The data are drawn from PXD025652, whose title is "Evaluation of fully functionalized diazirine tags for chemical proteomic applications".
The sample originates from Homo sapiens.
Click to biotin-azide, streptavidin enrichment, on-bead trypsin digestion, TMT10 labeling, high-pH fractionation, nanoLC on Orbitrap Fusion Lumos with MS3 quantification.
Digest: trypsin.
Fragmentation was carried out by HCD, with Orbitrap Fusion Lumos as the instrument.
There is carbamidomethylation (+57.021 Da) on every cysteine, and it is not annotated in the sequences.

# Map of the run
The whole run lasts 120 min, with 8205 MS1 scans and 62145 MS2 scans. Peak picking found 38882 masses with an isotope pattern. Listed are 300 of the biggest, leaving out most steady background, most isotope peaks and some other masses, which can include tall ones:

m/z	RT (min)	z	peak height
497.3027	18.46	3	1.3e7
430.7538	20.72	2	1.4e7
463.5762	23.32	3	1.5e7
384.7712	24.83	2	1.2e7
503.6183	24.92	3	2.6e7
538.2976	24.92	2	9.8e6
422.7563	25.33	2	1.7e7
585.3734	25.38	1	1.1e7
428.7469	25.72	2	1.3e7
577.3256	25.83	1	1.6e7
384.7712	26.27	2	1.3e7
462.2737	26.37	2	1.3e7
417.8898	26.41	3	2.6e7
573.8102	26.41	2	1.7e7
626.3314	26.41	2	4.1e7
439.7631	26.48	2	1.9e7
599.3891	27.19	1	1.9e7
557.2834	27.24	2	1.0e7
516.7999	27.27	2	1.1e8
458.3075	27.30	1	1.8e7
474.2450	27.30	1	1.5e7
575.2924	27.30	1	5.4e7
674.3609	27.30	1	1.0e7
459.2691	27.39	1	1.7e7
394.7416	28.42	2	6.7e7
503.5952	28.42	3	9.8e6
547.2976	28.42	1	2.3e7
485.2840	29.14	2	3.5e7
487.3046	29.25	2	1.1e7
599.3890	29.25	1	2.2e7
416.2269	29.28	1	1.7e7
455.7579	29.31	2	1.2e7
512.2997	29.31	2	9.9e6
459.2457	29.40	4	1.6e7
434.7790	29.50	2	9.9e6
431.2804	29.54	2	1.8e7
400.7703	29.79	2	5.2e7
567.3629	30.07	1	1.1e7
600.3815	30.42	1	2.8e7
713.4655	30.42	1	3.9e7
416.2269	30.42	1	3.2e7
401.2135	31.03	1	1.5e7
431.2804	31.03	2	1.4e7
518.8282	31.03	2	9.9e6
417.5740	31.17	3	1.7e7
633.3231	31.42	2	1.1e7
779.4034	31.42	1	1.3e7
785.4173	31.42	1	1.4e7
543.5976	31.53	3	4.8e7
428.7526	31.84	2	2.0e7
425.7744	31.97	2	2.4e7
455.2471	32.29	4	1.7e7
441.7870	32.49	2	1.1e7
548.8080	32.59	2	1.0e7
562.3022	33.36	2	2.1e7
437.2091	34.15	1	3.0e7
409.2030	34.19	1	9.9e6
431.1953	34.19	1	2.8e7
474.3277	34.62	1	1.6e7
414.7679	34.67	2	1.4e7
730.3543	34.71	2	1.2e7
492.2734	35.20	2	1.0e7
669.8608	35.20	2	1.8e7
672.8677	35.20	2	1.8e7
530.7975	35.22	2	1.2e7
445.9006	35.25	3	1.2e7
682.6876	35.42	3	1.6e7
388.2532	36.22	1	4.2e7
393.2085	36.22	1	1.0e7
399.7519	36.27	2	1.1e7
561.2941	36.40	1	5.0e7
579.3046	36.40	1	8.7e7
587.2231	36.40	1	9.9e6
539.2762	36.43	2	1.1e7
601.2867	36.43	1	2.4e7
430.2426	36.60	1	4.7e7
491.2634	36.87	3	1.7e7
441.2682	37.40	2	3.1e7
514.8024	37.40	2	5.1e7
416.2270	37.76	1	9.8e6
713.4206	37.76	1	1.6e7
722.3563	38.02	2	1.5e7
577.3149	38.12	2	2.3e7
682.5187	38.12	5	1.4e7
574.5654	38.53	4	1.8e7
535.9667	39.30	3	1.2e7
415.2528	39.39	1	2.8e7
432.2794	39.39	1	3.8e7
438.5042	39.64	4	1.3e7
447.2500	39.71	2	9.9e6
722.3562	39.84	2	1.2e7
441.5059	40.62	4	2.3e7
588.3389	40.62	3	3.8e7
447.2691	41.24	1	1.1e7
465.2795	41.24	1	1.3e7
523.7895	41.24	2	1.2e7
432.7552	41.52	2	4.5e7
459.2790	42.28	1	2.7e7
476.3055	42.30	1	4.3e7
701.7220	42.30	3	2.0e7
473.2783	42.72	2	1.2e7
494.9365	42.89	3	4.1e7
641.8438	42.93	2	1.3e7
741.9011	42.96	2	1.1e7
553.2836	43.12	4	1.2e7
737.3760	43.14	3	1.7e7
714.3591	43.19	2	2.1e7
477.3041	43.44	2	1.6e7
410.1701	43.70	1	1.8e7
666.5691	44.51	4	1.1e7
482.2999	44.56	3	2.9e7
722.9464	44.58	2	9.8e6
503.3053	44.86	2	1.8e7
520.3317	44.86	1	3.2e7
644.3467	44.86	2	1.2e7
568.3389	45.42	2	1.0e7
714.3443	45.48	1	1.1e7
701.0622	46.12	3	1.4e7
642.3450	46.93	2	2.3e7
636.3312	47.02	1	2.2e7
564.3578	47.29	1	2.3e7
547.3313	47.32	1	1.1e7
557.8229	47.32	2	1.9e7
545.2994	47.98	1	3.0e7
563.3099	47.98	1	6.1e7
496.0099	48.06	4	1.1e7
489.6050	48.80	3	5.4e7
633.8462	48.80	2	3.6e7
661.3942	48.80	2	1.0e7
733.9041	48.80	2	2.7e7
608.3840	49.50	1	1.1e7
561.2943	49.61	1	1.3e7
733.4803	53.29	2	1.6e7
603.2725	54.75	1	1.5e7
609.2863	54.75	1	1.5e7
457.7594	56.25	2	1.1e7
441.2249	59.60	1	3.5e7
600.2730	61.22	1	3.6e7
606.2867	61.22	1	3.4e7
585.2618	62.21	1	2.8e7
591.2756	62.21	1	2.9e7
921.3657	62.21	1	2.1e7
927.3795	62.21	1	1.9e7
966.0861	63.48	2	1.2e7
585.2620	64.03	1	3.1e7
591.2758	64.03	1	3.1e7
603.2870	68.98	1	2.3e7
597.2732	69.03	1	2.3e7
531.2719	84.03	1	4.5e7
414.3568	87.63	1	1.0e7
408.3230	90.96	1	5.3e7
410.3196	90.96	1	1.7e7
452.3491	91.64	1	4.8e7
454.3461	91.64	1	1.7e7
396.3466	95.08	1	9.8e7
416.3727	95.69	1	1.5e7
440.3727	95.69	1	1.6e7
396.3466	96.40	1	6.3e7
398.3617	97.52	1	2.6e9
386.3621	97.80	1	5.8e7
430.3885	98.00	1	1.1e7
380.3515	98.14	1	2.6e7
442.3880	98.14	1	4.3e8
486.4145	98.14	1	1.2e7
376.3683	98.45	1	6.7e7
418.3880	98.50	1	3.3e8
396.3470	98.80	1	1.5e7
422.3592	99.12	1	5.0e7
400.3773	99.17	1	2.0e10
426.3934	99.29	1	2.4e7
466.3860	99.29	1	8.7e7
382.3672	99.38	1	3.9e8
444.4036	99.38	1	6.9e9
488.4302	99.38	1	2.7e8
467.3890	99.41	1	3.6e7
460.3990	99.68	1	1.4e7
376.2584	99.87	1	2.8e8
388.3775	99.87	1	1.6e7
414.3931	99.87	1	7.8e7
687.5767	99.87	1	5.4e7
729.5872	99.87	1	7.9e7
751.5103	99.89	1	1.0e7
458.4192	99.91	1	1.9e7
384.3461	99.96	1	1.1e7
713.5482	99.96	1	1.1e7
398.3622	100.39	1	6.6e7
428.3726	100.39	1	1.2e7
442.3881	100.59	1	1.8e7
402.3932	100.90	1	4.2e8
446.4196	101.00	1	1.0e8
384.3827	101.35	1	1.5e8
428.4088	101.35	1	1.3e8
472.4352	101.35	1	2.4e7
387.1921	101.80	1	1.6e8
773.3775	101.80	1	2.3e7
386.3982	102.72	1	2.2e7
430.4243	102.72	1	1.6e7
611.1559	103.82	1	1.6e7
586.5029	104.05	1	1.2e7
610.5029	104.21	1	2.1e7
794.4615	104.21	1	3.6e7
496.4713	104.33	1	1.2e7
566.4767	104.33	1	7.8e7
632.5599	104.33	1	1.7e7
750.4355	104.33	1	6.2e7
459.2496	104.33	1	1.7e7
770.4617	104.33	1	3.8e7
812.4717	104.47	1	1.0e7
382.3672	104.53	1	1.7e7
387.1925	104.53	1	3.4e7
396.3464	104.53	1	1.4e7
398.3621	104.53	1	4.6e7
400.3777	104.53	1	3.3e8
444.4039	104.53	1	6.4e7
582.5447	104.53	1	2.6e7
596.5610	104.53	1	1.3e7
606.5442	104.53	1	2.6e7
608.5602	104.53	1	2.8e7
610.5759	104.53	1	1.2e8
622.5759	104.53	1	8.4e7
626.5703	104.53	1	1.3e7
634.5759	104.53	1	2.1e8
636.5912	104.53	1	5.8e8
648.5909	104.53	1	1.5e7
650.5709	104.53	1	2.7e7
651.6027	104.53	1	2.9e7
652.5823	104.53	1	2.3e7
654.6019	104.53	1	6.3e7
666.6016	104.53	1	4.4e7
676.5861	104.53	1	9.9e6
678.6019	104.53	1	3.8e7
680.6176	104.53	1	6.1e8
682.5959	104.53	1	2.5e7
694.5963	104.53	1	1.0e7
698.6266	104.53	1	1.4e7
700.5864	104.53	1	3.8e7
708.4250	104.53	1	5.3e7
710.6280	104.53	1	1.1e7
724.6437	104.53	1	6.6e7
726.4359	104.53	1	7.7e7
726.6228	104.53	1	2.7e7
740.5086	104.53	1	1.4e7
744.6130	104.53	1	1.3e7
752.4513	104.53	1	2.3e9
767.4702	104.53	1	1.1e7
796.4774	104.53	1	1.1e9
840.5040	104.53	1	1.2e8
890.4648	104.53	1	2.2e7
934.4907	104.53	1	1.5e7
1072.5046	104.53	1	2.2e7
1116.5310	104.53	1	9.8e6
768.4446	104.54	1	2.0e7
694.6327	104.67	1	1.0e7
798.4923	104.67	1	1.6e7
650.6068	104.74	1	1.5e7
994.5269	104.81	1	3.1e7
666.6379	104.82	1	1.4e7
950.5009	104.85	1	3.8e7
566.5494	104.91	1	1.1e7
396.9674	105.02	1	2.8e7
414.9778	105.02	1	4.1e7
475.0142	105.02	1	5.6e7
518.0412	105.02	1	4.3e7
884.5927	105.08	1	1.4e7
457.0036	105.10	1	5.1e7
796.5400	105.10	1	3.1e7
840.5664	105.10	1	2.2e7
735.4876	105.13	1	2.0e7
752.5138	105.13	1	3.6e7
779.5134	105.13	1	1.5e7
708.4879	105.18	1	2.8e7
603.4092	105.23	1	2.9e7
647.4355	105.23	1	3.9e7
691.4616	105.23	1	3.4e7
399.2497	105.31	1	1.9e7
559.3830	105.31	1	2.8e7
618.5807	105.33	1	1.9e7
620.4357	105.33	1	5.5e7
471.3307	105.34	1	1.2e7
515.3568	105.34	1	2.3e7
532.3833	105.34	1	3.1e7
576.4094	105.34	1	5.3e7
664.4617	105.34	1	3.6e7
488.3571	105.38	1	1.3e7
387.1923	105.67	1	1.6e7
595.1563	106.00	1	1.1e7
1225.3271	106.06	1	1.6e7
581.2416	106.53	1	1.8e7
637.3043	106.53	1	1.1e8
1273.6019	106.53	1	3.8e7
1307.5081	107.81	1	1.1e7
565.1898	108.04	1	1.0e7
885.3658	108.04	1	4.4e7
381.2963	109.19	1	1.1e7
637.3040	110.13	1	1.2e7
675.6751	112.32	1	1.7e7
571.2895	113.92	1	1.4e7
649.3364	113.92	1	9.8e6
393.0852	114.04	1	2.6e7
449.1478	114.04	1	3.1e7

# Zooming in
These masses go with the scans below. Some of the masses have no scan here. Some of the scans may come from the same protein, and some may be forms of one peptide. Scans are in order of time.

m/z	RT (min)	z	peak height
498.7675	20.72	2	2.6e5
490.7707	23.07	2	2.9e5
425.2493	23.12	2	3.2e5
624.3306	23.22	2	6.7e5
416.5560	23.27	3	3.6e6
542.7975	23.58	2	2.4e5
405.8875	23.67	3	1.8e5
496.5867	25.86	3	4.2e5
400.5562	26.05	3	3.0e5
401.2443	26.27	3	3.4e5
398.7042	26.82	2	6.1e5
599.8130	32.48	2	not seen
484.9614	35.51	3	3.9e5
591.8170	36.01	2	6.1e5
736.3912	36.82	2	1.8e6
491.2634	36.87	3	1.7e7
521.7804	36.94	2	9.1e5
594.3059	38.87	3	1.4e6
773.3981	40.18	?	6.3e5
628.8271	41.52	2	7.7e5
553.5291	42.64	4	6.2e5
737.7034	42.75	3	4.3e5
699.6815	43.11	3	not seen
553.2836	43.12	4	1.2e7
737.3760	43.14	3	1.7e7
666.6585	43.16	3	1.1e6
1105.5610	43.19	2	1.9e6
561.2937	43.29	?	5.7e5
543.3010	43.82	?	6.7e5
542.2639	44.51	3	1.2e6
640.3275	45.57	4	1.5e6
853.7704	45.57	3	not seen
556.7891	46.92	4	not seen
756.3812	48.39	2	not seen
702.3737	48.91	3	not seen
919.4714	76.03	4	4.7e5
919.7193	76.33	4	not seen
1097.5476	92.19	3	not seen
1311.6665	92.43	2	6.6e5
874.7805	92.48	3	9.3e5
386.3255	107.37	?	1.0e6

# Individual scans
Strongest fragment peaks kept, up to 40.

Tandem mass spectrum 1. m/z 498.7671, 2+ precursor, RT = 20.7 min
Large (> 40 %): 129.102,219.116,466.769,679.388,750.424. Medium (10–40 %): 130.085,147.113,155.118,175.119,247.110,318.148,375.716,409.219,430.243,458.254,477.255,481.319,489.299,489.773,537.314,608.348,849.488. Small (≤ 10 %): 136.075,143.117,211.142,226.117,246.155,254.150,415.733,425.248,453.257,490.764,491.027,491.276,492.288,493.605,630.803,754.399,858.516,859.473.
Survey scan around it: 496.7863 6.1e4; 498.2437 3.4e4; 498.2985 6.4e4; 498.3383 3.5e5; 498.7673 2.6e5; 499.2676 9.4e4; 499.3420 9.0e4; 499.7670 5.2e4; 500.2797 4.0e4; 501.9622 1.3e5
Interpretation: M[Oxidation]VAAAKYAR (near certain, 99%)
Identified fragments: 136.075: Y immonium, 175.119: y1, 219.116: a2, 246.155: y2, 247.110: b2, 254.150: b3-CH4SO, 318.148: b3, 375.716: y7^2+, 409.219: y3, 425.248: y8^2+, 466.769: precursor-CH4SO^2+, 537.314: y4, 608.348: y5, 679.388: y6, 750.424: y7, 849.488: y8

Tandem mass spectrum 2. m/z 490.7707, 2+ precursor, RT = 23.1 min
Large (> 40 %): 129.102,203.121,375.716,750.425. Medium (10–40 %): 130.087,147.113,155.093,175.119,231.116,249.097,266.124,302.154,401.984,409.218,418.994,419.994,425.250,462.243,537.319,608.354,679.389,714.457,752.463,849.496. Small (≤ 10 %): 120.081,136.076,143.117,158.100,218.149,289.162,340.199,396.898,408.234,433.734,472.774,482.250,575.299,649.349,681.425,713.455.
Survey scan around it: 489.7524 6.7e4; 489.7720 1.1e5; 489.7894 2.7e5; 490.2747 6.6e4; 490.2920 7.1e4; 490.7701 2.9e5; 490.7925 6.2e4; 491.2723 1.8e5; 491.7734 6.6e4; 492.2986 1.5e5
Compared with scan 1, the neutral mass is about 15.99 Da lighter. The peaks in common include scan 1's y3, y4, y5, y6, y7, y7^2+, y8 and y8^2+. Moved by the same mass: scan 1's b2 to 231.116, b3 to 302.154.
Interpretation: MVAAAKYAR (near certain, 99%)
Identified fragments: 136.076: Y immonium, 175.119: y1, 203.121: a2, 231.116: b2, 302.154: b3, 340.199: y6^2+, 375.716: y7^2+, 409.218: y3, 425.250: y8^2+, 537.319: y4, 608.354: y5, 679.389: y6, 750.425: y7, 849.496: y8

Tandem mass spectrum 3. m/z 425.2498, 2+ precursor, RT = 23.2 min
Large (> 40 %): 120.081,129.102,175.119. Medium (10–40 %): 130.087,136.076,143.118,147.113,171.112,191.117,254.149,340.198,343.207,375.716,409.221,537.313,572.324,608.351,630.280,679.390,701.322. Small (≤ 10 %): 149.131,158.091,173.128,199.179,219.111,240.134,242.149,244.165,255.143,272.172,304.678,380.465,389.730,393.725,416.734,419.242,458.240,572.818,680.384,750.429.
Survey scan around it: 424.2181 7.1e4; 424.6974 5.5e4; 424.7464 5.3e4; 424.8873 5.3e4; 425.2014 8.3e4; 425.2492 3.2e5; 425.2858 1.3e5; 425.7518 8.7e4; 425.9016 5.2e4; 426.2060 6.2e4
Compared with scan 2, this peptide measures about 131.04 Da lighter. The peaks in common include scan 2's y1, y3, y4, y5, y6, y6^2+, y7 and y7^2+. Shifted by that mass: scan 2's b3 to 171.112 (b2 here).
Interpretation: VAAAKYAR (near certain, 99%)
Identified fragments: 136.076: Y immonium, 143.118: a2, 158.091: y1-NH3, 171.112: b2, 175.119: y1, 242.149: b3, 304.678: y5^2+, 340.198: y6^2+, 375.716: y7^2+, 409.221: y3, 416.734: precursor-NH3^2+, 537.313: y4, 608.351: y5, 679.390: y6, 750.429: y7

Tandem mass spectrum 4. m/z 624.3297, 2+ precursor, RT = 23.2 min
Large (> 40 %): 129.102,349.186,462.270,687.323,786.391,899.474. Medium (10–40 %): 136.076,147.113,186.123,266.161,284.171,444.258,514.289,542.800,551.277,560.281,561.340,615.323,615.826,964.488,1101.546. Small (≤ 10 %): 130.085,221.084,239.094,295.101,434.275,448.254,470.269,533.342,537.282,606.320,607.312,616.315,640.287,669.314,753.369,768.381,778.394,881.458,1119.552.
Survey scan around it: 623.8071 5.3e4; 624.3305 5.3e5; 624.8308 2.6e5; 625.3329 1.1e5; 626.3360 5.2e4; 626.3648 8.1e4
Interpretation: YGKIVGCSVHK (near certain, 99%)
Identified fragments: 129.102: y1-H2O, 130.085: y1-NH3, 136.076: Y immonium, 147.113: y1, 186.123: int GK, 266.161: y2-H2O, 284.171: y2, 349.186: b3, 434.275: a4, 444.258: b4-H2O, 462.270: b4, 470.269: y4, 514.289: y9^2+, 533.342: a5, 542.800: y10^2+, 551.277: b10^2+, 561.340: b5, 615.323: precursor-H2O^2+, 615.826: precursor-H2O^2+ M+1, 669.314: y6-H2O, 687.323: y6, 768.381: y7-H2O, 778.394: b7, 786.391: y7, 881.458: y8-H2O, 899.474: y8, 964.488: b9, 1101.546: b10

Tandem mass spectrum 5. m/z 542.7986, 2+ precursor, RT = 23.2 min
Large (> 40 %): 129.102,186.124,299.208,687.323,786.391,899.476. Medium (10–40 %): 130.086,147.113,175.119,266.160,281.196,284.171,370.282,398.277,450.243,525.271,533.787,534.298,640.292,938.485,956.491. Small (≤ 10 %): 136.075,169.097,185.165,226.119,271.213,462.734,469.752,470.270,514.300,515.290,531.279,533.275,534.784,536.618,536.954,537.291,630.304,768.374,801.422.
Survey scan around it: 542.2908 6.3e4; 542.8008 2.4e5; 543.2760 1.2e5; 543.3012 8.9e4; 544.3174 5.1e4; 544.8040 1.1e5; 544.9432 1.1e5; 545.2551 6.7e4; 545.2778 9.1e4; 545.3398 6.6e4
Relative to scan 4, this peptide measures about 163.06 Da lighter. Shared peaks include scan 4's y1, y2, y4, y6, y7 and y8. Shifted by that mass: that scan's b3 to 186.124 (b2 here), b4 to 299.208 (b3 here), b5 to 398.277 (b4 here), b9 to 801.422 (b8 here), b10 to 938.485 (b9 here).
Interpretation: GKIVGCSVHK (near certain, 99%)
Identified fragments: 129.102: y1-H2O, 130.086: y1-NH3, 147.113: y1, 169.097: b2-NH3, 186.124: b2, 266.160: y2-H2O, 271.213: a3, 281.196: b3-H2O, 284.171: y2, 299.208: b3, 370.282: a4, 398.277: b4, 450.243: y8^2+, 469.752: b9^2+, 470.270: y4, 630.304: y5, 687.323: y6, 768.374: y7-H2O, 786.391: y7, 801.422: b8, 899.476: y8, 938.485: b9

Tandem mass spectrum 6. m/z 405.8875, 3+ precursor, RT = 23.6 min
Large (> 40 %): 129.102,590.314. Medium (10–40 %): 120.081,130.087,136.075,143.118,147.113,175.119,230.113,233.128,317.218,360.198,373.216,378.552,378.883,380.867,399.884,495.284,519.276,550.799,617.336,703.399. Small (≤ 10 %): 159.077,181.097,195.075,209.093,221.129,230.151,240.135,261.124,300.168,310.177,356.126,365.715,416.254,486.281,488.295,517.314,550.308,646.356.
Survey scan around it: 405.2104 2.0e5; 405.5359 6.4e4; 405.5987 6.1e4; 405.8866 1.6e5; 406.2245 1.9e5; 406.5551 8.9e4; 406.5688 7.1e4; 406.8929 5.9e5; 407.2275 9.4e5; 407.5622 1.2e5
Interpretation: QPM[Oxidation]ILEKGQR (near certain, 99%)
Identified fragments: 175.119: y1, 209.093: b2-NH3, 300.168: y5-H2O^2+, 356.126: b3-NH3, 360.198: y3, 365.715: y6^2+, 399.884: precursor-H2O^3+, 488.295: y4, 617.336: y5

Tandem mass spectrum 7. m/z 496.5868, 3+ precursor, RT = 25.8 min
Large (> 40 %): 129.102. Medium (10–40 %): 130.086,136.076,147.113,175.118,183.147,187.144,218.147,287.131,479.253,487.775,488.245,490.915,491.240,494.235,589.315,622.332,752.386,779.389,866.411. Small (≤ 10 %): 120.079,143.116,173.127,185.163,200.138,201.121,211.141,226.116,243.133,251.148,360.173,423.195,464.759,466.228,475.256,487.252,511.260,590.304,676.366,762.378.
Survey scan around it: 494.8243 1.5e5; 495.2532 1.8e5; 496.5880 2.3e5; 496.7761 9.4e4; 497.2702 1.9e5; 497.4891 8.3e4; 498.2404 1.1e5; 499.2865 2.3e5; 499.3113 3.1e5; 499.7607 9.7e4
Interpretation: HGVEAKNYEEIAK (near certain, 99%)
Identified fragments: 129.102: y1-H2O, 130.086: y1-NH3, 136.076: Y immonium, 147.113: y1, 200.138: y2-H2O, 201.121: y2-NH3, 218.147: y2, 360.173: b7-NH3^2+, 423.195: b4, 490.915: precursor-NH3^3+, 494.235: b5, 589.315: y5, 622.332: b6, 752.386: y6, 866.411: y7

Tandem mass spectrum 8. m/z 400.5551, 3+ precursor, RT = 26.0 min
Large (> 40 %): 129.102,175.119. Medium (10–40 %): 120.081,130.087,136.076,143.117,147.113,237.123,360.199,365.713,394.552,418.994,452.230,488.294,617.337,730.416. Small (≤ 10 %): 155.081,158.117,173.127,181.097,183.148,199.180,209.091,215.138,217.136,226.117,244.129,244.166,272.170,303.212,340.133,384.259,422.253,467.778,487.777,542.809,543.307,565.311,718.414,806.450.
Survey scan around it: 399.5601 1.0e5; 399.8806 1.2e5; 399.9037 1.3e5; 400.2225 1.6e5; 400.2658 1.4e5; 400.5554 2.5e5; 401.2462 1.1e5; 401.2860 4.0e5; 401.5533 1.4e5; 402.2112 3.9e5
Compared with scan 6, this peptide measures about 16.00 Da lighter. Recurring here: scan 6's y1, y3, y4, y5 and y6^2+.
Interpretation: QPMILEKGQR (near certain, 99%)
Identified fragments: 175.119: y1, 209.091: b2-NH3, 226.117: b2, 340.133: b3-NH3, 360.199: y3, 365.713: y6^2+, 394.552: precursor-H2O^3+, 422.253: y7^2+, 452.230: b4-H2O, 487.777: y8^2+, 488.294: y4, 565.311: b5-H2O, 617.337: y5, 730.416: y6

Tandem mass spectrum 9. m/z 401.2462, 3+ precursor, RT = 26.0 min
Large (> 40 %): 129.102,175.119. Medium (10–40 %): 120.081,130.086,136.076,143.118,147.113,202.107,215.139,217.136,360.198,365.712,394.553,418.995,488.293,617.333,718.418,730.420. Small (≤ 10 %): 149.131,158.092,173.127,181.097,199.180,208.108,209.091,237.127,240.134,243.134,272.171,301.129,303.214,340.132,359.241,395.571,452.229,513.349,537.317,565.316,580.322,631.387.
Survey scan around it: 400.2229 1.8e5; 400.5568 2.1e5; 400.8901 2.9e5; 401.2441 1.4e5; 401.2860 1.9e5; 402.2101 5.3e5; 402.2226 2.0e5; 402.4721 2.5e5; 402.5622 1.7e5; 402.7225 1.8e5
Interpretation: KLEISSGKLAR (near certain, 99%)
Identified fragments: 158.092: y1-NH3, 175.119: y1, 359.241: y3, 395.571: precursor-NH3^3+, 537.317: y10^2+, 631.387: y6, 718.418: y7
Another precursor seems to contribute: QPMILEKGQR (3+), giving 360.198: y3, 488.293: y4, 617.333: y5, 730.420: y6

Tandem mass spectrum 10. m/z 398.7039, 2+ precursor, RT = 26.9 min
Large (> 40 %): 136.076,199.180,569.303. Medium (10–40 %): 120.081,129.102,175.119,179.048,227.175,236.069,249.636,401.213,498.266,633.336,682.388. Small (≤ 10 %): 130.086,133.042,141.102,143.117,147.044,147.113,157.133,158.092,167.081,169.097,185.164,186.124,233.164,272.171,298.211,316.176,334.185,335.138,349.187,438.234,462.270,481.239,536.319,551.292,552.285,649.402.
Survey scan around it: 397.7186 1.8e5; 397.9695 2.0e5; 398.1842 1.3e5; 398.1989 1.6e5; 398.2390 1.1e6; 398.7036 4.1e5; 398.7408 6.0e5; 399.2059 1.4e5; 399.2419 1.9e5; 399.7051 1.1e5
Compared with scan 4, the neutral mass is about 451.25 Da lighter. The peaks in common include scan 4's b3 and b4. Moved by the same mass: scan 4's y6 to 236.069 (y2 here), y7 to 335.138 (y3 here).
Interpretation: YGKIVGC (likely, 70%)
Identified fragments: 133.042: C(cam) immonium, 136.076: Y immonium, 179.048: y1, 236.069: y2, 272.171: b5-H2O^2+, 335.138: y3, 349.187: b3, 462.270: b4, 633.336: y6

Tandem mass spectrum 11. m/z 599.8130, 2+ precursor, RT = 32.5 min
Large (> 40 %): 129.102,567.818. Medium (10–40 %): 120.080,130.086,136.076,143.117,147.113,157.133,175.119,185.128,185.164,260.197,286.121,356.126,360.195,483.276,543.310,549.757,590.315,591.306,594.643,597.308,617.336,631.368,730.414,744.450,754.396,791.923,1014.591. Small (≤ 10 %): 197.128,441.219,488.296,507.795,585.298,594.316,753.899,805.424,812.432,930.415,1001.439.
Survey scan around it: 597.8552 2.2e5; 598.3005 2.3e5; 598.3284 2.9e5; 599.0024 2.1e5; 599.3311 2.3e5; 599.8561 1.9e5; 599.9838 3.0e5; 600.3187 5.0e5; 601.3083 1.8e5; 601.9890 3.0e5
Relative to scan 6, the neutral mass is about 17.03 Da lighter. Recurring here: that scan's y1, y3, y4 and y5.
Interpretation: [Gln->pyro-Glu]-QPM[Oxidation]ILEKGQR (near certain, 99%)
Identified fragments: 175.119: y1, 356.126: b3, 360.195: y3, 488.296: y4, 567.818: precursor-CH4SO^2+, 591.306: precursor-NH3^2+, 617.336: y5, 730.414: y6

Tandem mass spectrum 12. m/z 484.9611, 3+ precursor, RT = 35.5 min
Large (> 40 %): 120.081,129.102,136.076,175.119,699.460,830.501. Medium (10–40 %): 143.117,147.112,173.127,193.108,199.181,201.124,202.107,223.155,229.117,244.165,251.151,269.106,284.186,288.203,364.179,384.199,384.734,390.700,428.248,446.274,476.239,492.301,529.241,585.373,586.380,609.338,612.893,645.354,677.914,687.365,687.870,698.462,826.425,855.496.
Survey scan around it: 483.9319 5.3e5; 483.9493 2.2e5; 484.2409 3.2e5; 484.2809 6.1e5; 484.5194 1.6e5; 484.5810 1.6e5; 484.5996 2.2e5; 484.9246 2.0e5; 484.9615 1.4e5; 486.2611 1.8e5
Interpretation: VEKLKPLEVELR (near certain, 99%)
Identified fragments: 175.119: y1, 201.124: a2, 229.117: b2, 288.203: y2, 428.248: y7^2+, 492.301: y8^2+, 612.893: y10^2+, 645.354: y5, 855.496: y7

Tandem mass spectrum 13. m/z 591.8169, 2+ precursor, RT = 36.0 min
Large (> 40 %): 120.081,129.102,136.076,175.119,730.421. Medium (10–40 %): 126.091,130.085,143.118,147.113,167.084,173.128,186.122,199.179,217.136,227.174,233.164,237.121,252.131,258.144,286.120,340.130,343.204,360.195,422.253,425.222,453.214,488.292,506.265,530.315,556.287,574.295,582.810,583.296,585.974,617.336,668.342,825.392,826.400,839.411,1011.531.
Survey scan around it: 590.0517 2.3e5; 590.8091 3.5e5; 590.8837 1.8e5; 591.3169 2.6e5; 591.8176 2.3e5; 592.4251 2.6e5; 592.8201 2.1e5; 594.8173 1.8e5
Compared with scan 11, the neutral mass is about 15.99 Da lighter. Shared peaks include that scan's y1, y3, y4, y5 and y6. Moved by the same mass: that scan's b3 to 340.130.
Interpretation: [Gln->pyro-Glu]-QPMILEKGQR (near certain, 99%)
Identified fragments: 175.119: y1, 340.130: b3, 360.195: y3, 422.253: y7^2+, 425.222: a4, 453.214: b4, 488.292: y4, 582.810: precursor-H2O^2+, 583.296: precursor-NH3^2+, 617.336: y5, 730.421: y6

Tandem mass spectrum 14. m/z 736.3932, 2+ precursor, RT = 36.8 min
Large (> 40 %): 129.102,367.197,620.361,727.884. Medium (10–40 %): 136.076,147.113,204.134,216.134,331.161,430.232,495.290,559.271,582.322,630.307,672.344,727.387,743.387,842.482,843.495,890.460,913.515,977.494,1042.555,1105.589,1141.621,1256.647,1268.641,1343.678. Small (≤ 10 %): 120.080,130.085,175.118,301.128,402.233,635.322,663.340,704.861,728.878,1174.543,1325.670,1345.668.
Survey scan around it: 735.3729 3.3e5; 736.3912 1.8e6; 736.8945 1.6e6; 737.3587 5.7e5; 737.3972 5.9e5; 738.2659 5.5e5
Interpretation: KSDVEAIFSKYGK (near certain, 99%)
Identified fragments: 120.080: F immonium, 129.102: y1-H2O, 130.085: y1-NH3, 136.076: Y immonium, 147.113: y1, 204.134: y2, 216.134: b2, 331.161: b3, 367.197: y3, 402.233: a4, 430.232: b4, 495.290: y4, 559.271: b5, 582.322: y5, 630.307: b6, 663.340: b12^2+, 672.344: y12^2+, 727.387: precursor-H2O^2+, 727.884: precursor-NH3^2+, 743.387: b7, 842.482: y7, 890.460: b8, 913.515: y8, 977.494: b9, 1042.555: y9, 1105.589: b10, 1141.621: y10, 1256.647: y11, 1268.641: b11, 1325.670: b12, 1343.678: y12

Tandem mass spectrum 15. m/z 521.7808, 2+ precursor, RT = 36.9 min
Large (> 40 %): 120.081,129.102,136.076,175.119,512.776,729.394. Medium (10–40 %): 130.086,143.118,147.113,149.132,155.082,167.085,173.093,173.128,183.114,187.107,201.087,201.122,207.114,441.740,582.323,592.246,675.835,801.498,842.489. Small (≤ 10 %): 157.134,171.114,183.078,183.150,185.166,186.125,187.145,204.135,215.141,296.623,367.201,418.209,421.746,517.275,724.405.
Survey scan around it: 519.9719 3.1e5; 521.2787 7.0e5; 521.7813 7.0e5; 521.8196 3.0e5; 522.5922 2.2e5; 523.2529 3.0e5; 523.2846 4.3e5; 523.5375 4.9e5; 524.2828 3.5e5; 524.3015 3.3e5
Compared with scan 14, this peptide measures about 429.22 Da lighter. Shared peaks include that scan's y1, y2, y3, y5 and y7. Moved by the same mass: scan 14's b6 to 201.087 (b2 here).
Interpretation: EAIFSKYGK (near certain, 99%)
Identified fragments: 120.081: F immonium, 129.102: y1-H2O, 130.086: y1-NH3, 136.076: Y immonium, 147.113: y1, 173.093: a2, 183.078: b2-H2O, 186.125: y2-H2O, 187.107: y2-NH3, 201.087: b2, 204.135: y2, 367.201: y3, 421.746: y7^2+, 512.776: precursor-H2O^2+, 582.323: y5, 729.394: y6, 842.489: y7

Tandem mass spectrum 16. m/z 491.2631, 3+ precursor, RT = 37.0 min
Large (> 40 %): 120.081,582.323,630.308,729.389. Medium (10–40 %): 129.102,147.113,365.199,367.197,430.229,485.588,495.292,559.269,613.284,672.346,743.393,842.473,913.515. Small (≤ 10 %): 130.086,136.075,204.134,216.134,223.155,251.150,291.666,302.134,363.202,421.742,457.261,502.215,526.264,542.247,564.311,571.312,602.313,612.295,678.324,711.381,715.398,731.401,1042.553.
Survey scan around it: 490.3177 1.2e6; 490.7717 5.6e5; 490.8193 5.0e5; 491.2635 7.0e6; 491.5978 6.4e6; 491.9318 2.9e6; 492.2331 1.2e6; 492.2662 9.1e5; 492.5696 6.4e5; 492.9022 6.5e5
The same neutral mass as scan 14, at another charge and at about the same time. Shared peaks include that scan's y2, y3, y4, y5, y7, y8, y9 and y12^2+.
Interpretation: KSDVEAIFSKYGK (near certain, 99%)
Identified fragments: 120.081: F immonium, 129.102: y1-H2O, 130.086: y1-NH3, 136.075: Y immonium, 147.113: y1, 204.134: y2, 216.134: b2, 291.666: y5^2+, 302.134: int SDV, 363.202: int FSK, 365.199: y6^2+, 367.197: y3, 421.742: y7^2+, 430.229: b4, 457.261: y8^2+, 485.588: precursor-NH3^3+, 495.292: y4, 526.264: int FSKY, 542.247: b5-NH3, 559.269: b5, 564.311: y5-H2O, 571.312: y10^2+, 582.323: y5, 602.313: a6, 612.295: b6-H2O, 613.284: b6-NH3, 630.308: b6, 672.346: y12^2+, 711.381: y6-H2O, 715.398: a7, 729.389: y6, 743.393: b7, 842.473: y7, 913.515: y8, 1042.553: y9

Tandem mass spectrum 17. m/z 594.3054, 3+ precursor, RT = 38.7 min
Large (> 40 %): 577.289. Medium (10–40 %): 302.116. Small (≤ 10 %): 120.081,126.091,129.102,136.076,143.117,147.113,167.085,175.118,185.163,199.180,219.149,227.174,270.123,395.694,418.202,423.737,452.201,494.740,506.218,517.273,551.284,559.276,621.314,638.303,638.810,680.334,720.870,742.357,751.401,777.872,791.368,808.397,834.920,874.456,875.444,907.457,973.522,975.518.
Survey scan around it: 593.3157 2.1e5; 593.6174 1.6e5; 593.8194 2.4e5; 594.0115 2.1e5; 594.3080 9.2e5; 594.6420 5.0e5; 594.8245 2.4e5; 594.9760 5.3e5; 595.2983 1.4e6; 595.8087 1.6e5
Interpretation: SVHKGFAFVQYVNER (very likely, 90%)
Identified fragments: 120.081: F immonium, 136.076: Y immonium, 175.118: y1, 395.694: y6-H2O^2+, 418.202: y3, 517.273: y4, 680.334: y5, 720.870: y12-NH3^2+, 791.368: y6-NH3, 808.397: y6, 874.456: b8, 907.457: y7, 973.522: b9

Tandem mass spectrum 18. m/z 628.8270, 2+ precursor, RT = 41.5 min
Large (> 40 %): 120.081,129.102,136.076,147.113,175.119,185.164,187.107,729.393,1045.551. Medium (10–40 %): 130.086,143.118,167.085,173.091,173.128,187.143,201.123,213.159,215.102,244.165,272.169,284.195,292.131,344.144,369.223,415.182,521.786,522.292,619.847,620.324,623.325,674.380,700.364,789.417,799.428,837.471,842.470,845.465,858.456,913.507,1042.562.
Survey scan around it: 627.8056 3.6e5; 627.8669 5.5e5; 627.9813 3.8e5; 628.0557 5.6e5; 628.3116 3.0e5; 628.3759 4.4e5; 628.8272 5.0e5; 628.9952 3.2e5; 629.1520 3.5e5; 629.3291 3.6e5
Compared with scan 15, this peptide measures about 214.09 Da heavier. Recurring here: scan 15's y1, y6 and y7. Moved by the same mass: scan 15's b2 to 415.182 (b4 here).
Interpretation: DVEAIFSKYGK (near certain, 99%)
Identified fragments: 120.081: F immonium, 129.102: y1-H2O, 130.086: y1-NH3, 136.076: Y immonium, 147.113: y1, 187.107: a2, 215.102: b2, 344.144: b3, 415.182: b4, 521.786: y9^2+, 522.292: y9^2+ M+1, 620.324: precursor-NH3^2+, 729.393: y6, 842.470: y7, 913.507: y8, 1042.562: y9

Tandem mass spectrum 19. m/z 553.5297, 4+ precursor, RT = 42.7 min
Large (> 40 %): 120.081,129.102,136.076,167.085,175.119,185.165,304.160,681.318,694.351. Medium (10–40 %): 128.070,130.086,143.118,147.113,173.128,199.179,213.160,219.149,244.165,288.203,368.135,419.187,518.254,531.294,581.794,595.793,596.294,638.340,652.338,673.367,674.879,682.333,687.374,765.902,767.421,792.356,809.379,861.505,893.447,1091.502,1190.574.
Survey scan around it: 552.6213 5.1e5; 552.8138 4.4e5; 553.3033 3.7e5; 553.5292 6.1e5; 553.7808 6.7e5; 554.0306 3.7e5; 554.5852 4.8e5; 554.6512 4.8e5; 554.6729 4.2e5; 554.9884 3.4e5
Interpretation: IVGCSVHKGFAFVQYVN[Deamidated]ER (very likely, 90%)
Identified fragments: 120.081: F immonium, 136.076: Y immonium, 175.119: y1, 185.165: a2, 213.160: b2, 304.160: y2, 419.187: y3, 518.254: y4, 652.338: b12^2+, 681.318: y5, 765.902: b14^2+, 792.356: y6-NH3, 809.379: y6

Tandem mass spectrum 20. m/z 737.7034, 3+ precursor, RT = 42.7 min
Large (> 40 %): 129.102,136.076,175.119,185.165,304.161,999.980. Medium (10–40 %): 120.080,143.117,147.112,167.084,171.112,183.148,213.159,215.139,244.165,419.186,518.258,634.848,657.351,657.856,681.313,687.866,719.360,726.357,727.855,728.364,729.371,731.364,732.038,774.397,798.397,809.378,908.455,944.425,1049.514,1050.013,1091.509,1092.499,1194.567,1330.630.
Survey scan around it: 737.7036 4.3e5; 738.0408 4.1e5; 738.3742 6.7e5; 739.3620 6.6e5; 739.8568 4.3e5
Same neutral mass as scan 19, in a different charge state and at about the same time. Shared peaks include that scan's b2, y1, y2, y3, y4, y5 and y6.
Interpretation: IVGCSVHKGFAFVQYVN[Deamidated]ER (near certain, 99%)
Identified fragments: 120.080: F immonium, 136.076: Y immonium, 175.119: y1, 185.165: a2, 213.159: b2, 304.161: y2, 419.186: y3, 518.258: y4, 681.313: y5, 732.038: precursor-NH3^3+, 798.397: y13^2+, 809.378: y6, 908.455: y7, 999.980: y17^2+, 1049.514: y18^2+, 1050.013: y18^2+ M+1, 1330.630: y11

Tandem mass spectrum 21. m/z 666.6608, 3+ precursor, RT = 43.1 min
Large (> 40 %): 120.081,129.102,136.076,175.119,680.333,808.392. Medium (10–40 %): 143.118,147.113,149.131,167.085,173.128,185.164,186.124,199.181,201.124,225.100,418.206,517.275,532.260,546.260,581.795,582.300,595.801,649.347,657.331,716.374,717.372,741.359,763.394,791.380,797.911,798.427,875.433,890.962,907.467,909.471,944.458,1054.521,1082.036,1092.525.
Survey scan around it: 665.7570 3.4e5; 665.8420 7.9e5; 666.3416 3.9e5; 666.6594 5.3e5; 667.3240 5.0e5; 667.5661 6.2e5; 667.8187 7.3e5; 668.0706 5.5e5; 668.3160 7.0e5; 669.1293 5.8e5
Against scan 17, this peptide measures about 217.07 Da heavier. The peaks in common include that scan's y1, y3, y4, y5, y6 and y7.
Interpretation: GCSVHKGFAFVQYVNER (near certain, 99%)
Identified fragments: 120.081: F immonium, 136.076: Y immonium, 175.119: y1, 186.124: int KG, 418.206: y3, 517.275: y4, 546.260: b10^2+, 595.801: b11^2+, 680.333: y5, 741.359: b13^2+, 791.380: y6-NH3, 797.911: y13^2+, 808.392: y6, 890.962: y15^2+, 907.467: y7, 944.458: b9, 1054.521: y8

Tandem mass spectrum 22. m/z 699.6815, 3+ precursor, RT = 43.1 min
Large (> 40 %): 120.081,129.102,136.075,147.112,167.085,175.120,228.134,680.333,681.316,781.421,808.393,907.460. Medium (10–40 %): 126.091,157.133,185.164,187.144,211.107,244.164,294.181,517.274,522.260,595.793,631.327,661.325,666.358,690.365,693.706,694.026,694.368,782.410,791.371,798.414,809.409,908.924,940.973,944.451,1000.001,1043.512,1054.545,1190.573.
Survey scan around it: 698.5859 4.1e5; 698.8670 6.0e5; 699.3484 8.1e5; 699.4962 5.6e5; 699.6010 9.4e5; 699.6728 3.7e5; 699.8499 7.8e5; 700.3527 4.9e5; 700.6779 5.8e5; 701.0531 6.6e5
Compared with scan 21, this peptide measures about 99.06 Da heavier. Recurring here: scan 21's y1, y4, y5, y6, y7 and y8. Shifted by that mass, divided by the ion's charge: scan 21's b9 to 1043.512 (b10 here), b10^2+ to 595.793 (b11^2+ here).
Interpretation: VGCSVHKGFAFVQYVNER (very likely, 90%)
Identified fragments: 120.081: F immonium, 129.102: a2, 136.075: Y immonium, 175.120: y1, 228.134: int VQ, 517.274: y4, 522.260: b10^2+, 595.793: b11^2+, 680.333: y5, 791.371: y6-NH3, 808.393: y6, 907.460: y7, 1043.512: b10, 1054.545: y8, 1190.573: b11

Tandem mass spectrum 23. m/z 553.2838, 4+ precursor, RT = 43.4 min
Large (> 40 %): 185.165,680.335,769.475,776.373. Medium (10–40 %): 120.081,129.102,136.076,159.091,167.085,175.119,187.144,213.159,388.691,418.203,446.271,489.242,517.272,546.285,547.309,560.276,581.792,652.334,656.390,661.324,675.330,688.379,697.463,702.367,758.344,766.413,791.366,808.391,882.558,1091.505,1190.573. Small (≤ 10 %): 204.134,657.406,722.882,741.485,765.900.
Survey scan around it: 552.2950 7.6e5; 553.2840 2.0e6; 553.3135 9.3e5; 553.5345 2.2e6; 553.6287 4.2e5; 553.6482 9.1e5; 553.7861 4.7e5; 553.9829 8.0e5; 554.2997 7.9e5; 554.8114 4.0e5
Against scan 20, this peptide measures about 0.98 Da lighter. The peaks in common include that scan's b2 and y1. Moved by the same mass: scan 20's y3 to 418.203, y4 to 517.272, y5 to 680.335, y6 to 808.391.
Interpretation: IVGCSVHKGFAFVQYVNER (very likely, 90%)
Identified fragments: 120.081: F immonium, 136.076: Y immonium, 175.119: y1, 185.165: a2, 213.159: b2, 418.203: y3, 517.272: y4, 652.334: b12^2+, 680.335: y5, 765.900: b14^2+, 791.366: y6-NH3, 808.391: y6
Another precursor seems to contribute: TIKLQIWDTAGQER (3+), giving 489.242: y4, 560.276: y5, 661.324: y6, 697.463: b6

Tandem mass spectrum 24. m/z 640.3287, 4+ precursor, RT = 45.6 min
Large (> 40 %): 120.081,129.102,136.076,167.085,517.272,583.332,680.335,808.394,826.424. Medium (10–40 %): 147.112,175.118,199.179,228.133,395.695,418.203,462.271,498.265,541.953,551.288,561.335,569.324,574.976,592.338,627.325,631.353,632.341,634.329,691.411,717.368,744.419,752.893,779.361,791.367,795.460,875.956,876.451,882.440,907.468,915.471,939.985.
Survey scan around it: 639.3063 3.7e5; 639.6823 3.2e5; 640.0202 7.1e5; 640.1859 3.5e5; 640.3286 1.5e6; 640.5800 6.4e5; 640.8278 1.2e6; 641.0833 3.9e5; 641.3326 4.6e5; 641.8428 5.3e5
Against scan 23, the neutral mass is about 348.18 Da heavier. Shared peaks include that scan's y1, y3, y4, y5 and y6. Moved by the same mass, divided by the ion's charge: scan 23's b2 to 561.335 (b5 here), b12^2+ to 826.424 (b15^2+ here), b14^2+ to 939.985 (b17^2+ here).
Interpretation: YGKIVGCSVHKGFAFVQYVNER (near certain, 99%)
Identified fragments: 120.081: F immonium, 136.076: Y immonium, 175.118: y1, 228.133: int VQ, 395.695: y6-H2O^2+, 418.203: y3, 462.271: b4, 517.272: y4, 561.335: b5, 680.335: y5, 717.368: b13^2+, 752.893: b14^2+, 791.367: y6-NH3, 808.394: y6, 826.424: b15^2+, 875.956: b16^2+, 876.451: b16^2+ M+1, 882.440: y15-NH3^2+, 907.468: y7, 939.985: b17^2+

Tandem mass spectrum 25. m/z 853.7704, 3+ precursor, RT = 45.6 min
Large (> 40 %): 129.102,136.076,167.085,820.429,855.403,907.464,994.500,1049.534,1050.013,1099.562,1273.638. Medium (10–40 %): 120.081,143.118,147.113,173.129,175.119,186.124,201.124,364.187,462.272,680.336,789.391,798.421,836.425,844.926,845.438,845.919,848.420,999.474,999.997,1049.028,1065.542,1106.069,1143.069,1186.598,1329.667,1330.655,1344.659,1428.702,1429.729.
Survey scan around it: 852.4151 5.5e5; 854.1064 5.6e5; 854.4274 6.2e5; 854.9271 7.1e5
Interpretation: YGKIVGCSVHKGFAFVQYVNER isolated at M+1 (very likely, 90%)
Identified fragments: 120.081: F immonium, 136.076: Y immonium, 175.119: y1, 462.272: b4, 680.336: y5, 789.391: y13-NH3^2+, 907.464: y7, 1049.028: y18^2+, 1049.534: y18^2+ M+1, 1329.667: y11

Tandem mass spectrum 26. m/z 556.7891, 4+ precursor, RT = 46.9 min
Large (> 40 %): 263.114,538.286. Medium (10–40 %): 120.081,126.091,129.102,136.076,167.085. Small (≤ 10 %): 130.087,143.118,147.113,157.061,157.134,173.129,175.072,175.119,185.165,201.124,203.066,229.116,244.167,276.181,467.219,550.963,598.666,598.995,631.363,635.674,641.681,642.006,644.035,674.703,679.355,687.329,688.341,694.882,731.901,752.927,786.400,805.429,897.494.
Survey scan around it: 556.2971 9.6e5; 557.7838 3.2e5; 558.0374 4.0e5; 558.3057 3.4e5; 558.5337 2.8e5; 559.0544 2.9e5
Relative to scan 4, this peptide measures about 976.48 Da heavier. The peaks in common include scan 4's y1, y6 and y7.
Interpretation: SDVEAIFSKYGKIVGCSVHK (very likely, 90%)
Identified fragments: 120.081: F immonium, 129.102: y1-H2O, 130.087: y1-NH3, 136.076: Y immonium, 147.113: y1, 175.072: a2, 203.066: b2, 598.666: y16^3+, 641.681: y17^3+, 674.703: y18^3+, 687.329: y6, 731.901: y13^2+, 786.400: y7, 805.429: y14^2+, 897.494: y16^2+

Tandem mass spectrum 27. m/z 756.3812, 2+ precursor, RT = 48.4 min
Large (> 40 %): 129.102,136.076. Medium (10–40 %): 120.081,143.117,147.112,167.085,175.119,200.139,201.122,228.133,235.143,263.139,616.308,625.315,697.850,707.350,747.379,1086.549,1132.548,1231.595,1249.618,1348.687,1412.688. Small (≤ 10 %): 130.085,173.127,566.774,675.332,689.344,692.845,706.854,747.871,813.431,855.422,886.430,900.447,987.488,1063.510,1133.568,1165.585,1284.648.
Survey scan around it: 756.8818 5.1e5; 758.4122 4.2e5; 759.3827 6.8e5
Interpretation: QVLCKAAESVYSR isolated at M+1 (toss-up, 50%); alternatively YSKKDACELIER (long shot, 5%)
The fragments do not clearly separate these candidates.
Identified fragments, assuming the first: 136.076: Y immonium, 175.119: y1, 200.139: a2, 228.133: b2, 235.143: int VY-CO, 263.139: int VY, 616.308: b11-H2O^2+, 625.315: b11^2+, 747.379: precursor-NH3^2+, 900.447: b8, 987.488: b9, 1086.549: b10, 1231.595: b11-H2O, 1249.618: b11

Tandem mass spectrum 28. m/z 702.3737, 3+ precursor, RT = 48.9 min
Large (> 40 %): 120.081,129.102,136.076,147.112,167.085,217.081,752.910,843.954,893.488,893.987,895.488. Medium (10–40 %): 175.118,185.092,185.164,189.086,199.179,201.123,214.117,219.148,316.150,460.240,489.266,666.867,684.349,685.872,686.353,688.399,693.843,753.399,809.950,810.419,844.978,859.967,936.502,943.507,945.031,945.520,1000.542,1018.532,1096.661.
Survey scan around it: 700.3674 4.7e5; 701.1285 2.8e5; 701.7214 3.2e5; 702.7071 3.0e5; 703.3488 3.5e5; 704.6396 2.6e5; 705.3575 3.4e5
Interpretation: SEVATLTAAGKEVM[Oxidation]LVGIGDK (very likely, 90%)
Identified fragments: 129.102: y1-H2O, 147.112: y1, 189.086: a2, 217.081: b2, 316.150: b3, 489.266: y5, 666.867: y13^2+, 684.349: b7-H2O, 693.843: b14-H2O^2+, 752.910: y15^2+, 859.967: y17^2+, 893.987: b18^2+, 895.488: y18^2+, 936.502: y19-NH3^2+, 945.031: y19^2+, 1000.542: y20-H2O^2+

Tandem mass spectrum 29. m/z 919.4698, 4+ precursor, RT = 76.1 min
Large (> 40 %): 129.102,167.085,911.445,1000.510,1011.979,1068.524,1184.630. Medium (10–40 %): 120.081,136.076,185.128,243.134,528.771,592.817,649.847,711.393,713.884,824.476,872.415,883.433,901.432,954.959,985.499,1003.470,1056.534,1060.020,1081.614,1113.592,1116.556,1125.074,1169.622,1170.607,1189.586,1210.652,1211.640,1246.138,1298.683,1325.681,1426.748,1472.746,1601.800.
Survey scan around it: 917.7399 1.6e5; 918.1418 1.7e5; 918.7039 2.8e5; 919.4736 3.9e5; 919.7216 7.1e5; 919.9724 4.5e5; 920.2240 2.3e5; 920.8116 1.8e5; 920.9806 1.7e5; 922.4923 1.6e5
Interpretation: KPPTFGDASVIALELLNSGYEFDEGSIIFNKFR (near certain, 99%)
Identified fragments: 120.081: F immonium, 136.076: Y immonium, 185.128: int IA, 243.134: int LE, 592.817: b12^2+, 711.393: y5, 713.884: b14^2+, 824.476: y6, 883.433: b9-H2O, 901.432: b9, 911.445: y15^2+, 954.959: y16^2+, 1000.510: b10, 1003.470: y17-NH3^2+, 1011.979: y17^2+, 1060.020: y18-NH3^2+, 1068.524: y18^2+, 1081.614: y9, 1113.592: b11, 1116.556: y19-NH3^2+, 1125.074: y19^2+, 1184.630: b12, 1189.586: y20^2+, 1210.652: y10, 1246.138: y21^2+, 1325.681: y11, 1426.748: b14, 1472.746: y12, 1601.800: y13

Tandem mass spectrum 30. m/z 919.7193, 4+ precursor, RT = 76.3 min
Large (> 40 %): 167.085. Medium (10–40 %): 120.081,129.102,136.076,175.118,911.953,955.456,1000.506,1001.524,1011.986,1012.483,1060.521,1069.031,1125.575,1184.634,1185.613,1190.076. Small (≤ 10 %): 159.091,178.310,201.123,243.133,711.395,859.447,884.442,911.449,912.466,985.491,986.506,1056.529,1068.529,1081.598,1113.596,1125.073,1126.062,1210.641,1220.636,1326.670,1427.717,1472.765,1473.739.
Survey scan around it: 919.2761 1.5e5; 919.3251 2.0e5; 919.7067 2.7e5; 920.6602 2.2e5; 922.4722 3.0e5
Interpretation: KPPTFGDASVIALELLNSGYEFDEGSIIFNKFR isolated at M+1 (long shot, 10%); alternatively KPPTFGDASVIALELLNSGYEFDEGSIIFN[Deamidated]KFR (long shot, 5%); alternatively KPPTFGDASVIALELLN[Deamidated]SGYEFDEGSIIFNKFR (long shot, 5%)
Identified fragments, assuming the first: 120.081: F immonium, 136.076: Y immonium, 175.118: y1, 711.395: y5, 911.449: y15^2+, 911.953: y15^2+ M+1, 1000.506: b10, 1011.986: y17^2+, 1012.483: y17^2+ M+1, 1068.529: y18^2+, 1069.031: y18^2+ M+1, 1081.598: y9, 1113.596: b11, 1125.073: y19^2+, 1125.575: y19^2+ M+1, 1184.634: b12, 1210.641: y10, 1472.765: y12, 1473.739: b28-H2O^2+

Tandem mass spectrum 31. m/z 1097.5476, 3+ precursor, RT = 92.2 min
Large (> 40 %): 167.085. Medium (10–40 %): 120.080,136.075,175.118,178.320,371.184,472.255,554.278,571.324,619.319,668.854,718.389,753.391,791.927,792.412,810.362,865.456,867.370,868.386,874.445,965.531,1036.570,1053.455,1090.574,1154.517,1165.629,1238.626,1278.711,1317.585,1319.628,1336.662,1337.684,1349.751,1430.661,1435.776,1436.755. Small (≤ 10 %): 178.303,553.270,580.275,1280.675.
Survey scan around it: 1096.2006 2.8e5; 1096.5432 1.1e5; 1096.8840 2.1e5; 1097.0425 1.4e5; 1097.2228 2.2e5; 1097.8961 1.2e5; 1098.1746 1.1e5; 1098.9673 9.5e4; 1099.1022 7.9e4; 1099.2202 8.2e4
Interpretation: ESFFRVVPQFVVFYLIYTWGTEEFER isolated at M+2 (near certain, 98%)
Identified fragments: 120.080: F immonium, 136.075: Y immonium, 175.118: y1, 472.255: int VPQF, 571.324: int PQFVV, 580.275: y4, 619.319: b10^2+, 668.854: b11^2+, 718.389: b12^2+, 791.927: b13^2+, 810.362: y6, 865.456: b7, 867.370: y7, 1053.455: y8, 1090.574: b9, 1154.517: y9, 1317.585: y10, 1430.661: y11, 1435.776: b12

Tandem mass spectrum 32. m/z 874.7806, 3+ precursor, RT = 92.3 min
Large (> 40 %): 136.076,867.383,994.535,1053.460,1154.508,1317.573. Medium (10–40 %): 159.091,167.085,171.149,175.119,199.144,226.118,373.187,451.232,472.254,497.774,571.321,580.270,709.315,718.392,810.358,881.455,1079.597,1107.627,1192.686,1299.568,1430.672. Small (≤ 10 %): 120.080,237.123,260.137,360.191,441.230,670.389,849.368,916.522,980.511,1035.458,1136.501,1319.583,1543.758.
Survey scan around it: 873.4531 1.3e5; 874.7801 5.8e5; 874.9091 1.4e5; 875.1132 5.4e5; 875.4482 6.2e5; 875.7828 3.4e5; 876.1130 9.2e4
Interpretation: VVPQFVVFYLIYTWGTEEFER (near certain, 99%)
Identified fragments: 120.080: F immonium, 136.076: Y immonium, 159.091: W immonium, 171.149: a2, 175.119: y1, 199.144: b2, 226.118: y3^2+, 373.187: int PQF, 451.232: y3, 472.254: int VPQF, 571.321: b5, 580.270: y4, 670.389: b6, 709.315: y5, 718.392: int PQFVVF, 810.358: y6, 849.368: y7-H2O, 867.383: y7, 916.522: b8, 1035.458: y8-H2O, 1053.460: y8, 1079.597: b9, 1136.501: y9-H2O, 1154.508: y9, 1192.686: b10, 1299.568: y10-H2O, 1317.573: y10, 1430.672: y11, 1543.758: y12

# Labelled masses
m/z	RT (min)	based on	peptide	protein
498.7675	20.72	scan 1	M[Oxidation]VAAAKYAR	ATP5F1C
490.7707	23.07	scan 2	MVAAAKYAR	ATP5F1C
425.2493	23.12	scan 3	VAAAKYAR	ATP5F1C
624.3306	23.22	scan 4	YGKIVGCSVHK	HNRNPC (or a close relative)
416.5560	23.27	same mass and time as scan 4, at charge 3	YGKIVGCSVHK	HNRNPC (or a close relative)
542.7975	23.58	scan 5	GKIVGCSVHK	HNRNPC (or a close relative)
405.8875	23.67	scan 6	QPM[Oxidation]ILEKGQR	TUFM
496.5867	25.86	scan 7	HGVEAKNYEEIAK	TMED10
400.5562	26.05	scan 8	QPMILEKGQR	TUFM
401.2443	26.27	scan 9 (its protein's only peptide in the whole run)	KLEISSGKLAR	PNPT1 (rests on one peptide)
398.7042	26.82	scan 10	YGKIVGC (uncertain)	HNRNPC (or a close relative), if the peptide is right
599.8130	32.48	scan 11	[Gln->pyro-Glu]-QPM[Oxidation]ILEKGQR	TUFM
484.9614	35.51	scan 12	VEKLKPLEVELR	TMED10
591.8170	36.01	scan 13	[Gln->pyro-Glu]-QPMILEKGQR	TUFM
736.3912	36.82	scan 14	KSDVEAIFSKYGK	HNRNPC (or a close relative)
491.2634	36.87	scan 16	KSDVEAIFSKYGK	HNRNPC (or a close relative)
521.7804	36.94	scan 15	EAIFSKYGK	HNRNPC (or a close relative)
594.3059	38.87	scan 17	SVHKGFAFVQYVNER	HNRNPC
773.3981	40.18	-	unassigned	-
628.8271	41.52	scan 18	DVEAIFSKYGK	HNRNPC (or a close relative)
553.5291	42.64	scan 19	IVGCSVHKGFAFVQYVN[Deamidated]ER	HNRNPC
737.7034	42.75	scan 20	IVGCSVHKGFAFVQYVN[Deamidated]ER	HNRNPC
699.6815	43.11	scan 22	VGCSVHKGFAFVQYVNER	HNRNPC
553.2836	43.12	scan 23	IVGCSVHKGFAFVQYVNER	HNRNPC
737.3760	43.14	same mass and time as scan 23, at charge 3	IVGCSVHKGFAFVQYVNER	HNRNPC
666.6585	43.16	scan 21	GCSVHKGFAFVQYVNER	HNRNPC
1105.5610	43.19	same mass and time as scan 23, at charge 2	IVGCSVHKGFAFVQYVNER	HNRNPC
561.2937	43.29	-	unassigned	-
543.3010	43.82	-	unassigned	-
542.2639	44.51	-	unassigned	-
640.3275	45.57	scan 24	YGKIVGCSVHKGFAFVQYVNER	HNRNPC
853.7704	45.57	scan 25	YGKIVGCSVHKGFAFVQYVNER isolated at M+1	HNRNPC
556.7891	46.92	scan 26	SDVEAIFSKYGKIVGCSVHK	HNRNPC
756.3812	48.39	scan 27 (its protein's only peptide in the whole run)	QVLCKAAESVYSR isolated at M+1 (uncertain)	ATP6V0A2, if the peptide is right (rests on one peptide)
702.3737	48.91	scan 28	SEVATLTAAGKEVM[Oxidation]LVGIGDK	ATP5F1C
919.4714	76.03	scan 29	KPPTFGDASVIALELLNSGYEFDEGSIIFNKFR	ATP5F1C
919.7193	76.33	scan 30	KPPTFGDASVIALELLNSGYEFDEGSIIFNKFR isolated at M+1 (only a guess)	ATP5F1C, if the peptide is right
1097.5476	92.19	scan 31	ESFFRVVPQFVVFYLIYTWGTEEFER isolated at M+2	UQCRQ
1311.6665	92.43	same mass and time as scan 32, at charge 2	VVPQFVVFYLIYTWGTEEFER	UQCRQ
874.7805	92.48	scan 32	VVPQFVVFYLIYTWGTEEFER	UQCRQ
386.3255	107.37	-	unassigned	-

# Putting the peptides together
- Scans 1, 2, 3, 28 and 29: 4 peptides of ATP synthase F(1) complex subunit gamma, mitochondrial (ATP5F1C, P36542). These scans cover residues 50-58, 116-136 and 159-191 of its 298 residues. Scan 30 may belong here too.
- Scans 4, 5, 14, 15, 16, 17, 18, 19, 20, 21, 22, 23, 24, 25 and 26: 11 peptides of Heterogeneous nuclear ribonucleoproteins C1/C2 (HNRNPC, P07910). These scans cover residues 30-61 of its 306 residues. 5 of the peptides could also come from a close relative. Scan 10 may belong here too.
- Scans 7 and 12: 2 peptides of Transmembrane emp24 domain-containing protein 10 (TMED10, P49755). These scans cover residues 128-152 of its 219 residues.
- Scans 31 and 32: 2 peptides of Cytochrome b-c1 complex subunit 8 (UQCRQ, O14949). These scans cover residues 44-69 of its 82 residues.